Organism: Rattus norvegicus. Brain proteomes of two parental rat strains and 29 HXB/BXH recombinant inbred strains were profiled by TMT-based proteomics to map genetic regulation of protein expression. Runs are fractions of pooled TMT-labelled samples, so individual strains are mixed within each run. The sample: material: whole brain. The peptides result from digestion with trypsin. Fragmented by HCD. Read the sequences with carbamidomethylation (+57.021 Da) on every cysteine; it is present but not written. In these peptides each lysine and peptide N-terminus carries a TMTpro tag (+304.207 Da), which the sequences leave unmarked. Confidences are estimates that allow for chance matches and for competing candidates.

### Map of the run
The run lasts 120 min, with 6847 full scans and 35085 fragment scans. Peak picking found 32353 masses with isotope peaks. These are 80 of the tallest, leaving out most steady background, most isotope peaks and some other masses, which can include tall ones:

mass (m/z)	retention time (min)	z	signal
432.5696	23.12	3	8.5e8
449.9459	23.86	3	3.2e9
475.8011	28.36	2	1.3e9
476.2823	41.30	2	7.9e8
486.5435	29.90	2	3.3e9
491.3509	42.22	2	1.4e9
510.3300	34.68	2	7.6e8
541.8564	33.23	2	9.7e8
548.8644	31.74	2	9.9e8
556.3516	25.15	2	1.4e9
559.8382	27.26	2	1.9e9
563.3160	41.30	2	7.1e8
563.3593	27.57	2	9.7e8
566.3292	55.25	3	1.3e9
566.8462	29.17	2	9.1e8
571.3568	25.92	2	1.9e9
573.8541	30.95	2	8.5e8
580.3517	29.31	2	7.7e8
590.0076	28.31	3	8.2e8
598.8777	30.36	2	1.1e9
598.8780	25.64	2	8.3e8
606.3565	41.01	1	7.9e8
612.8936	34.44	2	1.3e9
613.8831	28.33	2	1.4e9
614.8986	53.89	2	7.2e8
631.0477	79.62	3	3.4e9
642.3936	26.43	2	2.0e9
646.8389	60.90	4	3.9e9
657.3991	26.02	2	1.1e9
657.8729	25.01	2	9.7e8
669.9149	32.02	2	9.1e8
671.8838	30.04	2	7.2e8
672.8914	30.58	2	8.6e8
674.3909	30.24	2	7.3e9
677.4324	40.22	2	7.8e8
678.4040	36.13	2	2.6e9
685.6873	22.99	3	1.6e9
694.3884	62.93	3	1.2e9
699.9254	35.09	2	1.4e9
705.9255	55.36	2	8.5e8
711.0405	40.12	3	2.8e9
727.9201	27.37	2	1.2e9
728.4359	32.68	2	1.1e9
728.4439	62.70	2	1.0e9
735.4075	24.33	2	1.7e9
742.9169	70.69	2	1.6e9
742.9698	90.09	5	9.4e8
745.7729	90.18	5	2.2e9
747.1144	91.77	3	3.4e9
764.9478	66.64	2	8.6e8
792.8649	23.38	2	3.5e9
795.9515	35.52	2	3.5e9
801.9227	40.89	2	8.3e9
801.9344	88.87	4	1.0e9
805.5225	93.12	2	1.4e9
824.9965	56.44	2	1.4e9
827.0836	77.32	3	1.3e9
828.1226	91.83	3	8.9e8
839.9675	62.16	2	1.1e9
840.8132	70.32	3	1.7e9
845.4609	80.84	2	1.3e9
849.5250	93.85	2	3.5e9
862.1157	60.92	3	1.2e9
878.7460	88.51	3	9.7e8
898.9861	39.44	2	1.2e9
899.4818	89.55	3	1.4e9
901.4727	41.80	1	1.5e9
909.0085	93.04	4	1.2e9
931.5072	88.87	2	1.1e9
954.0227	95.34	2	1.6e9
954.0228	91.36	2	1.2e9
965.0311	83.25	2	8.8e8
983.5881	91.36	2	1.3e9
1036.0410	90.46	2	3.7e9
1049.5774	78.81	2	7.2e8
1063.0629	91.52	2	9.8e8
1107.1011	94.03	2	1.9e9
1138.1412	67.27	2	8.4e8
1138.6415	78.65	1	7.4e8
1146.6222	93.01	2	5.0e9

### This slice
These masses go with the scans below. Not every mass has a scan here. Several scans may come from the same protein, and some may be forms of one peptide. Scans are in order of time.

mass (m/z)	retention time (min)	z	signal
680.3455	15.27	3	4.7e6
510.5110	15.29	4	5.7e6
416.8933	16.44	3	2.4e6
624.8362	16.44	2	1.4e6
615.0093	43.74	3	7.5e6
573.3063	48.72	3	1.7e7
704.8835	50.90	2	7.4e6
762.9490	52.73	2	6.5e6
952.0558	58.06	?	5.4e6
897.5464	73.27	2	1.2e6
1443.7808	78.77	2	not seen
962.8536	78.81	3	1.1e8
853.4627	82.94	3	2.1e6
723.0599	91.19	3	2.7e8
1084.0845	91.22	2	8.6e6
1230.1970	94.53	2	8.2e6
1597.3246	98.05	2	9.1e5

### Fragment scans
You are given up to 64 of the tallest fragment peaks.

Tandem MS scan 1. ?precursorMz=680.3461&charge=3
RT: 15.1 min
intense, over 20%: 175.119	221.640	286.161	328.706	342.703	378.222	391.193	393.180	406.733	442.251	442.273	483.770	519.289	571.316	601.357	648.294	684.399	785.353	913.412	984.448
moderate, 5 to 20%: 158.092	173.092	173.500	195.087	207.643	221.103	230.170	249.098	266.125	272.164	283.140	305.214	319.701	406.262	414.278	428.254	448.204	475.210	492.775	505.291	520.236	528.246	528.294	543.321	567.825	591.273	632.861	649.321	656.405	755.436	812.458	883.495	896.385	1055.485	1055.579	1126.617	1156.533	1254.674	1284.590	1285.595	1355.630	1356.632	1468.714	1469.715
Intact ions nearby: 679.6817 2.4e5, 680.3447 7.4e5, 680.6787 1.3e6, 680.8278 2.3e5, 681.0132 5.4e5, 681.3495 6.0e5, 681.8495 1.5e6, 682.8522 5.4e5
Likeliest peptide: HELAGATAAQHGAESER
Probability correct: 0.99
Matched peaks: 175.119 y1, 391.193 y3, 520.236 y4, 591.273 y5, 648.294 y6, 785.353 y7, 393.180 y7^2+, 913.412 y8, 984.448 y9, 1055.485 y10, 528.246 y10^2+, 1156.533 y11, 1284.590 y13, 1355.630 y14, 1468.714 y15, 442.273 b1, 221.640 b1^2+, 571.316 b2, 286.161 b2^2+, 684.399 b3, 342.703 b3^2+, 755.436 b4, 378.222 b4^2+, 812.458 b5, 406.733 b5^2+, 883.495 b6, 442.251 b6^2+, 492.775 b7^2+, 1055.579 b8, 528.294 b8^2+, 1126.617 b9, 1254.674 b10, 158.092 y1-17, 896.385 y8-17, 448.204 y8-18^2+, 483.770 b7-18^2+, 519.289 b8-18^2+, 414.278 a1, 543.321 a2, 656.405 a3, 173.092 internal-AT, 195.087 internal-HG, 266.125 internal-QH, 305.214 intact tag, 1285.595 y13 13C, 1356.632 y14 13C, 1469.715 y15 13C

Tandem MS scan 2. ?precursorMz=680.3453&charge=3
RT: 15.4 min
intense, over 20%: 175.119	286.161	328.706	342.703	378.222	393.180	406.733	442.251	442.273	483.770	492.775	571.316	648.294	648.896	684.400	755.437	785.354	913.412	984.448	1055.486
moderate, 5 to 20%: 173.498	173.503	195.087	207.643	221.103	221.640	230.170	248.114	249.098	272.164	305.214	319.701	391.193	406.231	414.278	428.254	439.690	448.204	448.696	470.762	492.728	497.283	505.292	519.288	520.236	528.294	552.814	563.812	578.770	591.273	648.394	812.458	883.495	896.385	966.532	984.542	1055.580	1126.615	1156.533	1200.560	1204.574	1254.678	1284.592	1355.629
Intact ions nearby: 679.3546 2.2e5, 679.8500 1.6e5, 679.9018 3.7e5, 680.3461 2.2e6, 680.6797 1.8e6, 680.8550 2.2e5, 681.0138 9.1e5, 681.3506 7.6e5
The same precursor as scan 1 and at about the same time. The peaks in common include scan 1's y7, y7^2+, y8, y9, y10, y11, y13 and y14.
Likeliest peptide: HELAGATAAQHGAESER
Probability correct: 0.99
Matched peaks: 175.119 y1, 391.193 y3, 520.236 y4, 591.273 y5, 648.294 y6, 785.354 y7, 393.180 y7^2+, 913.412 y8, 984.448 y9, 492.728 y9^2+, 1055.486 y10, 1156.533 y11, 578.770 y11^2+, 1284.592 y13, 1355.629 y14, 442.273 b1, 221.640 b1^2+, 571.316 b2, 286.161 b2^2+, 684.400 b3, 342.703 b3^2+, 755.437 b4, 378.222 b4^2+, 812.458 b5, 406.733 b5^2+, 883.495 b6, 442.251 b6^2+, 984.542 b7, 492.775 b7^2+, 1055.580 b8, 528.294 b8^2+, 1126.615 b9, 563.812 b9^2+, 1254.678 b10, 896.385 y8-17, 448.204 y8-18^2+, 448.696 y8-17^2+, 966.532 b7-18, 483.770 b7-18^2+, 519.288 b8-18^2+, 414.278 a1, 195.087 internal-HG, 305.214 intact tag

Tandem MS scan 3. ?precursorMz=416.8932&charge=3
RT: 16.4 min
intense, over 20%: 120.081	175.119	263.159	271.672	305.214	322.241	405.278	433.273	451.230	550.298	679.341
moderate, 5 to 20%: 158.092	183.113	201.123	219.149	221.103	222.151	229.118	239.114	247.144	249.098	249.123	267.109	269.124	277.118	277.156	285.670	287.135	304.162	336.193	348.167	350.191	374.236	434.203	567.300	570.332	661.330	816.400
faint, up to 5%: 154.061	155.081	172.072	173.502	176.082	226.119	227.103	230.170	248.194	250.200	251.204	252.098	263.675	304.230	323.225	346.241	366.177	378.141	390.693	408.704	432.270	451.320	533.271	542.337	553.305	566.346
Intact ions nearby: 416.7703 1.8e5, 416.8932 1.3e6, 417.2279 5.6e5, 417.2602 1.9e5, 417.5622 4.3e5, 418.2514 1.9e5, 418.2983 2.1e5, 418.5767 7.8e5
Likeliest peptide: QHEVFER
Probability correct: 0.99
Matched peaks: 175.119 y1, 304.162 y2, 451.230 y3, 226.119 y3^2+, 550.298 y4, 679.341 y5, 816.400 y6, 408.704 y6^2+, 433.273 b1, 570.332 b2, 285.670 b2^2+, 350.191 b3^2+, 158.092 y1-17, 287.135 y2-17, 434.203 y3-17, 533.271 y4-17, 661.330 y5-18, 553.305 b2-17, 277.156 b2-17^2+, 405.278 a1, 542.337 a2, 201.123 internal-EV-28, 219.149 internal-VF-28, 229.118 internal-EV, 239.114 internal-HE-28, 247.144 internal-VF, 249.098 internal-HE-18, 249.123 internal-FE-28, 267.109 internal-HE, 277.118 internal-FE, 348.167 internal-HEV-18, 366.177 internal-HEV, 120.081 imm(F), 305.214 intact tag

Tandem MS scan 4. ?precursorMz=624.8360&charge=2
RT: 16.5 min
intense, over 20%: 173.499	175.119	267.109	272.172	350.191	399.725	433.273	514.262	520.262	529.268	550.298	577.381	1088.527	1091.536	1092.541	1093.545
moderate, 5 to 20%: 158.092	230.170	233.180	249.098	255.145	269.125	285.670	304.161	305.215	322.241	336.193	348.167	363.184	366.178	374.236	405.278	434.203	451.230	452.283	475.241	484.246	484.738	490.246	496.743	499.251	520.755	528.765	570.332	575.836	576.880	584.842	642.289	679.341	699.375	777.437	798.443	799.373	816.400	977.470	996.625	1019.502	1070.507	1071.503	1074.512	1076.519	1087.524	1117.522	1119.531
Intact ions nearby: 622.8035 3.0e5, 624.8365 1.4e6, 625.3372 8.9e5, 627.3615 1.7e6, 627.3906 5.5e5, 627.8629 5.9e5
Same neutral mass as scan 3, in a different charge state and at about the same time. Shared peaks include scan 3's b1, b2, y1, y2, y3, y4, y5 and y6.
Likeliest peptide: QHEVFER
Probability correct: 0.99
Matched peaks: 175.119 y1, 304.161 y2, 451.230 y3, 550.298 y4, 679.341 y5, 816.400 y6, 433.273 b1, 570.332 b2, 699.375 b3, 798.443 b4, 399.725 b4^2+, 158.092 y1-17, 434.203 y3-17, 799.373 y6-17, 529.268 b6-17^2+, 405.278 a1, 348.167 internal-HEV-18, 366.178 internal-HEV, 305.215 intact tag

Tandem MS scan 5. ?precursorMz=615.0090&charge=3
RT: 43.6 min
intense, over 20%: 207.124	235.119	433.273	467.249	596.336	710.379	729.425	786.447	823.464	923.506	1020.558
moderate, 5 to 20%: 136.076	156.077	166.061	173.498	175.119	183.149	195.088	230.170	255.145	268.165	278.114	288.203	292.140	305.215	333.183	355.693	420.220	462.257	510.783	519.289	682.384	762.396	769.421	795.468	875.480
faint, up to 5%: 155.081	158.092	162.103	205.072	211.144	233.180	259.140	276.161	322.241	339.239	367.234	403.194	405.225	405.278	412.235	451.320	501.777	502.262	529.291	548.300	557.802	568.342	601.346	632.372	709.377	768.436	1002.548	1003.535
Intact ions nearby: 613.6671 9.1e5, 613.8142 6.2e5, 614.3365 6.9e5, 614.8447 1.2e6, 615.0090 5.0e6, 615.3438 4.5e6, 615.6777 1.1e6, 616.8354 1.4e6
Likeliest peptide: QYNIPHGPIVGSTR
Probability correct: 0.99
Matched peaks: 175.119 y1, 420.220 y4, 519.289 y5, 632.372 y6, 729.425 y7, 786.447 y8, 923.506 y9, 462.257 y9^2+, 1020.558 y10, 510.783 y10^2+, 433.273 b1, 596.336 b2, 710.379 b3, 823.464 b4, 529.291 b6^2+, 557.802 b7^2+, 158.092 y1-17, 259.140 y2-17, 403.194 y4-17, 502.262 y5-17, 768.436 y8-18, 769.421 y8-17, 1002.548 y10-18, 1003.535 y10-17, 501.777 y10-18^2+, 405.278 a1, 568.342 a2, 682.384 a3, 795.468 a4, 155.081 internal-GP, 183.149 internal-IP-28, 195.088 internal-HG, 207.124 internal-PH-28, 211.144 internal-IP, 235.119 internal-PH, 268.165 internal-GPI, 278.114 internal-YN, 292.140 internal-PHG, 367.234 internal-GPIV, 405.225 internal-IPHG, 601.346 internal-PHGPIV, 136.076 imm(Y), 305.215 intact tag

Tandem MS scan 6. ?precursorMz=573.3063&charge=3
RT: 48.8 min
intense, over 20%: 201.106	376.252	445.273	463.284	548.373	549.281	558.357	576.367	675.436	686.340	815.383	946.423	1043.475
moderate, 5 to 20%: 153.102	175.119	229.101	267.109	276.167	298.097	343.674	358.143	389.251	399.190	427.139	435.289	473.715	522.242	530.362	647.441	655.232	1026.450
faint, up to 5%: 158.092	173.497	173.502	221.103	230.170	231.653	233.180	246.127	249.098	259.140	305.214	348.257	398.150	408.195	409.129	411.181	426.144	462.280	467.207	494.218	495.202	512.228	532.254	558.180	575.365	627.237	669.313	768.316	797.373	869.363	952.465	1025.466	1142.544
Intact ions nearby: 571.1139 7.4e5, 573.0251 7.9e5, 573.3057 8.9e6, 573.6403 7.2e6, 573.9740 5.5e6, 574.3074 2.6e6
Likeliest peptide: ASLVPMEHCITR
Probability correct: 0.99
Matched peaks: 175.119 y1, 276.167 y2, 389.251 y3, 549.281 y4, 686.340 y5, 343.674 y5^2+, 815.383 y6, 408.195 y6^2+, 946.423 y7, 473.715 y7^2+, 1043.475 y8, 522.242 y8^2+, 1142.544 y9, 376.252 b1, 463.284 b2, 576.367 b3, 675.436 b4, 158.092 y1-17, 259.140 y2-17, 532.254 y4-17, 669.313 y5-17, 797.373 y6-18, 399.190 y6-18^2+, 1025.466 y8-18, 1026.450 y8-17, 445.273 b2-18, 558.357 b3-18, 348.257 a1, 435.289 a2, 548.373 a3, 647.441 a4, 201.106 internal-PM-28, 229.101 internal-PM, 249.098 internal-EH-18, 267.109 internal-EH, 298.097 internal-HC, 358.143 internal-PME, 398.150 internal-MEH, 409.129 internal-EHC-18, 411.181 internal-HCI, 427.139 internal-EHC, 495.202 internal-PMEH, 512.228 internal-HCIT, 558.180 internal-MEHC, 655.232 internal-PMEHC, 768.316 internal-PMEHCI, 305.214 intact tag

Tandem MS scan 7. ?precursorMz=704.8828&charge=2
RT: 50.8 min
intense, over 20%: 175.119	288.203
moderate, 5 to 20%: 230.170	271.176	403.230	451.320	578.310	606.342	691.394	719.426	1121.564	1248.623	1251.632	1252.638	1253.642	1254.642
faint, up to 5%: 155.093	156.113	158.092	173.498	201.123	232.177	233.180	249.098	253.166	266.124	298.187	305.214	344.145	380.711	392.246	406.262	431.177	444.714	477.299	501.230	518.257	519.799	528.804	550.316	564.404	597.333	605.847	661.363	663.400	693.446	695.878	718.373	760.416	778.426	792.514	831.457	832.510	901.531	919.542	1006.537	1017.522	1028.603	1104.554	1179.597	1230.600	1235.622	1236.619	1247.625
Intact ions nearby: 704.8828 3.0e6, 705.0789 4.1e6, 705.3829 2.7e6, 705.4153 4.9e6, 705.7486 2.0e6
Likeliest peptide: SGEISIDDIR
Probability correct: 0.99
Matched peaks: 175.119 y1, 288.203 y2, 403.230 y3, 518.257 y4, 718.373 y6, 831.457 y7, 1017.522 y9, 392.246 b1, 578.310 b3, 691.394 b4, 778.426 b5, 1006.537 b7, 1121.564 b8, 158.092 y1-17, 271.176 y2-17, 501.230 y4-17, 760.416 b5-18, 550.316 a3, 663.400 a4, 695.878 parent-18^2+, 201.123 internal-IS, 344.145 internal-IDD, 431.177 internal-SIDD, 305.214 intact tag

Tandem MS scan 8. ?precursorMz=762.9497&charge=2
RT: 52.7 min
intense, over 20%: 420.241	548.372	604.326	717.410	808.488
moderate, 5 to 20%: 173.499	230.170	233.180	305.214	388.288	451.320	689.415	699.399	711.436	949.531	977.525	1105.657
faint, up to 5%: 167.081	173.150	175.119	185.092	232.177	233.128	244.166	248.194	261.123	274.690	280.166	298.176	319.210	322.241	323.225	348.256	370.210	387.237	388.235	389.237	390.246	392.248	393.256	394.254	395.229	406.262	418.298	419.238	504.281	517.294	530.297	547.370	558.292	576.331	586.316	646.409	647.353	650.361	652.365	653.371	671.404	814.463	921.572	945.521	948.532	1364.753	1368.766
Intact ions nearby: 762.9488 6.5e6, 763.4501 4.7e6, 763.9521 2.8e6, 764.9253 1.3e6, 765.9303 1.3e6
Likeliest peptide: DPSLPYPK
Probability correct: 0.99
Matched peaks: 451.320 y1, 548.372 y2, 711.436 y3, 808.488 y4, 921.572 y5, 1105.657 y7, 420.241 b1, 517.294 b2, 604.326 b3, 717.410 b4, 814.463 b5, 977.525 b6, 586.316 b3-18, 699.399 b4-18, 392.248 a1, 576.331 a3, 689.415 a4, 949.531 a6, 167.081 internal-PS-18, 185.092 internal-PS, 233.128 internal-PY-28, 261.123 internal-PY, 280.166 internal-PSL-18, 298.176 internal-PSL, 395.229 internal-PSLP, 558.292 internal-PSLPY, 305.214 intact tag

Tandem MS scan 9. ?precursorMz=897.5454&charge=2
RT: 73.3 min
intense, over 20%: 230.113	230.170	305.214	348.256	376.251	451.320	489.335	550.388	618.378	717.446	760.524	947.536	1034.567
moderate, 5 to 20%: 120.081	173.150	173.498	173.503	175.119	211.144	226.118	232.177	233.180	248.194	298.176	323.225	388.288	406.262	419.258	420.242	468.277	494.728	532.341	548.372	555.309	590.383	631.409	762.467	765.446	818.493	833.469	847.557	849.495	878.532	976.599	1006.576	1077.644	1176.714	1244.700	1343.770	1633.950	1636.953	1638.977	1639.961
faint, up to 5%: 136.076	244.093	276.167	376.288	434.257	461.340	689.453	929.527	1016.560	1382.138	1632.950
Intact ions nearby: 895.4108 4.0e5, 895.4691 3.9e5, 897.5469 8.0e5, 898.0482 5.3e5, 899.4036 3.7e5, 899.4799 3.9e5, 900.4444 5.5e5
Likeliest peptide: ALEVTESPLVK
Probability correct: 0.99
Matched peaks: 451.320 y1, 550.388 y2, 760.524 y4, 847.557 y5, 976.599 y6, 1077.644 y7, 1176.714 y8, 376.251 b1, 489.335 b2, 618.378 b3, 717.446 b4, 818.493 b5, 947.536 b6, 1034.567 b7, 1244.700 b9, 1343.770 b10, 929.527 b6-18, 1016.560 b7-18, 348.256 a1, 461.340 a2, 590.383 a3, 689.453 a4, 1006.576 a7, 211.144 internal-PL, 298.176 internal-SPL, 305.214 intact tag
Likely co-fragmented peptide: NLVSDLSPDVK, charge 2, m/z 898.03; its peaks: 532.341 b2, 631.409 b3, 762.467 y4, 833.469 b5, 849.495 y5

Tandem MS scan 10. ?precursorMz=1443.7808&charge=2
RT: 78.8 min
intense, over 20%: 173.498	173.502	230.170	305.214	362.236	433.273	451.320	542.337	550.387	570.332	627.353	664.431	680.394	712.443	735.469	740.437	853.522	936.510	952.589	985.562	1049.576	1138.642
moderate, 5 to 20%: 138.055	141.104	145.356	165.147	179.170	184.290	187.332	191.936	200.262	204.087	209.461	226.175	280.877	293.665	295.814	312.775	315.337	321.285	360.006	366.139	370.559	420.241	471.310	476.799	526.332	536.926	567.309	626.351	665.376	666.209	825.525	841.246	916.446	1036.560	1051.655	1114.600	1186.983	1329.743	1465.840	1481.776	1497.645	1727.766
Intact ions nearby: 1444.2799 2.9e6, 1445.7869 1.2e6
Likeliest peptide: GAHGIIVVYDVTDQESYANVK
Probability correct: 0.99
Matched peaks: 451.320 y1, 550.387 y2, 664.431 y3, 735.469 y4, 985.562 y6, 1114.600 y7, 362.236 b1, 433.273 b2, 570.332 b3, 627.353 b4, 740.437 b5, 853.522 b6, 952.589 b7, 1051.655 b8, 1329.743 b10, 665.376 b10^2+, 542.337 a3, 712.443 a5, 825.525 a6, 305.214 intact tag

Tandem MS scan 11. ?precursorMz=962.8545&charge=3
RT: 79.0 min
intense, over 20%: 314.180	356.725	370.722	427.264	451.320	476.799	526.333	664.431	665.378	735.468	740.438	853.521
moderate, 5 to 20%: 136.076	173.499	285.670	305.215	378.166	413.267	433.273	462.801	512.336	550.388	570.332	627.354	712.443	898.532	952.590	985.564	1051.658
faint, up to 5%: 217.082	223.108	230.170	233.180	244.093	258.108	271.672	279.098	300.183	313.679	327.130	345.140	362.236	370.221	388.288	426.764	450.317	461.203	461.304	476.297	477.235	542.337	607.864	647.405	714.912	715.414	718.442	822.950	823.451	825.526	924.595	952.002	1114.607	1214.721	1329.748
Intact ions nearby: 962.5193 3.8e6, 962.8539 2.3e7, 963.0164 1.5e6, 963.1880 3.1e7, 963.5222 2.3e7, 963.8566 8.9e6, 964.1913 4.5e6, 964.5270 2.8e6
Same neutral mass as scan 10, in a different charge state and at about the same time. Recurring here: scan 10's b10, b10^2+, y1, y2, y3, y4, y6 and y7.
Likeliest peptide: GAHGIIVVYDVTDQESYANVK
Probability correct: 0.99
Matched peaks: 451.320 y1, 550.388 y2, 664.431 y3, 735.468 y4, 898.532 y5, 985.564 y6, 1114.607 y7, 362.236 b1, 433.273 b2, 570.332 b3, 285.670 b3^2+, 627.354 b4, 314.180 b4^2+, 740.438 b5, 370.722 b5^2+, 853.521 b6, 427.264 b6^2+, 952.590 b7, 476.799 b7^2+, 1051.658 b8, 526.333 b8^2+, 1214.721 b9, 607.864 b9^2+, 1329.748 b10, 665.378 b10^2+, 714.912 b11^2+, 822.950 b13^2+, 647.405 y3-17, 718.442 y4-17, 542.337 a3, 712.443 a5, 825.526 a6, 924.595 a7, 217.082 internal-TD, 244.093 internal-DQ, 258.108 internal-QE, 279.098 internal-YD, 327.130 internal-TDQ-18, 345.140 internal-TDQ, 378.166 internal-VYD, 477.235 internal-VVYD, 136.076 imm(Y), 305.215 intact tag, 715.414 b11^2+ 13C, 823.451 b13^2+ 13C

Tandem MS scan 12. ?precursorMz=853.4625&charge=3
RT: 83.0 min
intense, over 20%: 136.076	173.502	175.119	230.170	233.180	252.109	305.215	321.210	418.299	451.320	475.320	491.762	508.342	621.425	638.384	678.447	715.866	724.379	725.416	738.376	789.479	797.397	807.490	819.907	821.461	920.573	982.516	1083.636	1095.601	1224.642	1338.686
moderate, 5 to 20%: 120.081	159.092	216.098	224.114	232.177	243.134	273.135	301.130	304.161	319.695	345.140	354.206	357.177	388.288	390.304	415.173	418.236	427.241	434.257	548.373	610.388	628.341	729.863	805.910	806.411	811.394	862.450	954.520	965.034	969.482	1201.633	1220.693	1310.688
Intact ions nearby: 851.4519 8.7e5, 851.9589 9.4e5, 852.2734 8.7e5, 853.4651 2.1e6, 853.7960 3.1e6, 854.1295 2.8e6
Likeliest peptide: LGYSQEIENHYIEGLGK
Probability correct: 0.99
Matched peaks: 451.320 y1, 508.342 y2, 621.425 y3, 678.447 y4, 807.490 y5, 920.573 y6, 1083.636 y7, 1220.693 y8, 418.299 b1, 475.320 b2, 638.384 b3, 725.416 b4, 982.516 b6, 1095.601 b7, 1224.642 b8, 1338.686 b9, 738.376 b10^2+, 819.907 b11^2+, 969.482 b14^2+, 789.479 y5-18, 729.863 b10-17^2+, 811.394 b11-17^2+, 390.304 a1, 610.388 a3, 954.520 a6, 1310.688 a9, 216.098 internal-SQ, 224.114 internal-NH-28, 243.134 internal-EI, 252.109 internal-NH, 273.135 internal-HY-28, 301.130 internal-HY, 345.140 internal-SQE, 357.177 internal-IEN, 415.173 internal-NHY, 136.076 imm(Y), 305.215 intact tag

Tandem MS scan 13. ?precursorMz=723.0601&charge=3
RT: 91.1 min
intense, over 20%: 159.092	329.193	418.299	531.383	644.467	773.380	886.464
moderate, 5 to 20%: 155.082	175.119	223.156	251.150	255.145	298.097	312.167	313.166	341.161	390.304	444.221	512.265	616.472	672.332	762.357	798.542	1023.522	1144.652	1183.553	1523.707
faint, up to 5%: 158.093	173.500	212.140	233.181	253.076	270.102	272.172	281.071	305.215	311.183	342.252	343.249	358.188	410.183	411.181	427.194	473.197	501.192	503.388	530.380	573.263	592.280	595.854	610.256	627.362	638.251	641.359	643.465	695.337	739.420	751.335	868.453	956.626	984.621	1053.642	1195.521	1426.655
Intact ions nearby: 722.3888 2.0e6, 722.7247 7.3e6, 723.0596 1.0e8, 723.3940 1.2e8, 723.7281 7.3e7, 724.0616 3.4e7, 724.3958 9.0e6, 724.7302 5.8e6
Likeliest peptide: LLLPGWCHLTVEDGPR
Probability correct: 0.99
Matched peaks: 175.119 y1, 272.172 y2, 329.193 y3, 444.221 y4, 573.263 y5, 672.332 y6, 773.380 y7, 886.464 y8, 1023.522 y9, 512.265 y9^2+, 1183.553 y10, 592.280 y10^2+, 1426.655 y12, 1523.707 y13, 762.357 y13^2+, 418.299 b1, 531.383 b2, 644.467 b3, 798.542 b5, 984.621 b6, 1144.652 b7, 641.359 b8^2+, 158.093 y1-17, 255.145 y2-17, 311.183 y3-18, 312.167 y3-17, 427.194 y4-17, 868.453 y8-18, 739.420 b10-18^2+, 390.304 a1, 503.388 a2, 616.472 a3, 956.626 a6, 155.082 internal-PG, 223.156 internal-HL-28, 251.150 internal-HL, 270.102 internal-CH-28, 298.097 internal-CH, 341.161 internal-PGW, 411.181 internal-CHL, 501.192 internal-PGWC, 638.251 internal-PGWCH, 751.335 internal-PGWCHL, 159.092 imm(W), 305.215 intact tag

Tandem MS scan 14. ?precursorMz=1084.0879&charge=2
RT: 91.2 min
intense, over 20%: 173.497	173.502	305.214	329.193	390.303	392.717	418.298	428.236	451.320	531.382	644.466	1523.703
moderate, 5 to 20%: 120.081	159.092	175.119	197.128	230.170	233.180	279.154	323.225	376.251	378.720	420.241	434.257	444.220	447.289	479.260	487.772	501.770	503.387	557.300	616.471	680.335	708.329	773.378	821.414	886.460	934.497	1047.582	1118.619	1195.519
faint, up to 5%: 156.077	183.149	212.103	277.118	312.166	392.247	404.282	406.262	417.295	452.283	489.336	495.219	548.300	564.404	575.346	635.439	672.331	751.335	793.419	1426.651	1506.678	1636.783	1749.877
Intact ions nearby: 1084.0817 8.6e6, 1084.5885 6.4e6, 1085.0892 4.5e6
The same neutral mass as scan 13, at another charge and at about the same time. Recurring here: scan 13's y1, y3, y4, y6, y7, y8, y12 and y13.
Likeliest peptide: LLLPGWCHLTVEDGPR
Probability correct: 0.99
Matched peaks: 175.119 y1, 329.193 y3, 444.220 y4, 672.331 y6, 773.378 y7, 886.460 y8, 1426.651 y12, 1523.703 y13, 1636.783 y14, 1749.877 y15, 418.298 b1, 531.382 b2, 644.466 b3, 312.166 y3-17, 1506.678 y13-17, 390.303 a1, 503.387 a2, 616.471 a3, 751.335 internal-PGWCHL, 159.092 imm(W), 305.214 intact tag

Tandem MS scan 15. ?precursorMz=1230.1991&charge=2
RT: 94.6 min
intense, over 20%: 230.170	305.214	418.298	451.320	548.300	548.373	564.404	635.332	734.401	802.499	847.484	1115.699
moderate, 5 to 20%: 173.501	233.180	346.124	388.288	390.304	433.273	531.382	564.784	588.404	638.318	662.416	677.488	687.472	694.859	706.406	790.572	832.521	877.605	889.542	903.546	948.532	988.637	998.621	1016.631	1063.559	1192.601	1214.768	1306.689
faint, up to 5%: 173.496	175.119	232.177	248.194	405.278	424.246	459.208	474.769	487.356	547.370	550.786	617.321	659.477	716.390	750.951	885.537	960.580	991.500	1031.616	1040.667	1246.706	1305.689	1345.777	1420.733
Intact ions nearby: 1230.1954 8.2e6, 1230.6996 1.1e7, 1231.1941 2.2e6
Likeliest peptide: QDSVITDEINYSLILK
Probability correct: 0.99
Matched peaks: 451.320 y1, 564.404 y2, 677.488 y3, 790.572 y4, 877.605 y5, 1040.667 y6, 433.273 b1, 548.300 b2, 635.332 b3, 734.401 b4, 847.484 b5, 948.532 b6, 1063.559 b7, 1192.601 b8, 1305.689 b9, 659.477 y3-18, 617.321 b3-18, 716.390 b4-18, 405.278 a1, 706.406 a4, 346.124 internal-TDE, 459.208 internal-ITDE, 305.214 intact tag, 1306.689 b9 13C

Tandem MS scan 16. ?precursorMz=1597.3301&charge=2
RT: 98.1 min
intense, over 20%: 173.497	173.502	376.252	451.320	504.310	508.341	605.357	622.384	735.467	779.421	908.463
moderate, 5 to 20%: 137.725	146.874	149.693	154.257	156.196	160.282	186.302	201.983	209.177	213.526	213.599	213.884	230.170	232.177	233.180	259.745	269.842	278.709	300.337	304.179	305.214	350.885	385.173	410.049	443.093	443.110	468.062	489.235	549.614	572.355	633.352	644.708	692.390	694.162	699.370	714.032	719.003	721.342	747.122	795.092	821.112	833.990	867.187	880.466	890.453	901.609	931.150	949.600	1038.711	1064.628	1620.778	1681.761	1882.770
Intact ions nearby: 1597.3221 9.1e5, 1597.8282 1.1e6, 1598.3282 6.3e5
Likeliest peptide: AQTSSEPSAEEYTLMSIDTIINGK
Probability correct: 0.99
Matched peaks: 451.320 y1, 508.341 y2, 622.384 y3, 735.467 y4, 949.600 y6, 1064.628 y7, 376.252 b1, 504.310 b2, 605.357 b3, 692.390 b4, 779.421 b5, 908.463 b6, 890.453 b6-18, 880.466 a6, 385.173 internal-EPSA, 305.214 intact tag

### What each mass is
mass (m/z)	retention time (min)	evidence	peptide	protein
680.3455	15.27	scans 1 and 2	HELAGATAAQHGAESER	Numa1
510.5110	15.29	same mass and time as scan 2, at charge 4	HELAGATAAQHGAESER	Numa1
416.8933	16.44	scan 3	QHEVFER	Spta1
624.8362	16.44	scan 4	QHEVFER	Spta1
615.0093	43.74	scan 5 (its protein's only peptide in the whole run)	QYNIPHGPIVGSTR	Emd (rests on one peptide)
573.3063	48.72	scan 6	ASLVPMEHCITR	Sparcl1
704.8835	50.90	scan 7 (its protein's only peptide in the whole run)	SGEISIDDIR	Nrp2 (rests on one peptide)
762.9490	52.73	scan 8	DPSLPYPK	Washc5
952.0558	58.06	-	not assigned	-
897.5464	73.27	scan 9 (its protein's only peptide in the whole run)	ALEVTESPLVK	Srebf2 (rests on one peptide)
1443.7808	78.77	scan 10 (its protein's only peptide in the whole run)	GAHGIIVVYDVTDQESYANVK	Rab1b (rests on one peptide)
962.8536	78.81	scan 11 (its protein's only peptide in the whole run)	GAHGIIVVYDVTDQESYANVK	Rab1b (rests on one peptide)
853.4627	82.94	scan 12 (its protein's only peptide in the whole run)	LGYSQEIENHYIEGLGK	Nwd2 (rests on one peptide)
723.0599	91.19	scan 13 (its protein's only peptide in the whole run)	LLLPGWCHLTVEDGPR	Ncdn (rests on one peptide)
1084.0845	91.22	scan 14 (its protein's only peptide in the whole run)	LLLPGWCHLTVEDGPR	Ncdn (rests on one peptide)
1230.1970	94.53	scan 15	QDSVITDEINYSLILK	Gclc
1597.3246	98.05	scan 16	AQTSSEPSAEEYTLMSIDTIINGK	Gclc

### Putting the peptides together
- Scans 15 and 16: 2 peptides of Glutamate--cysteine ligase catalytic subunit (Gclc, P19468). These scans cover residues 504-527 and 589-604 of its 637 residues.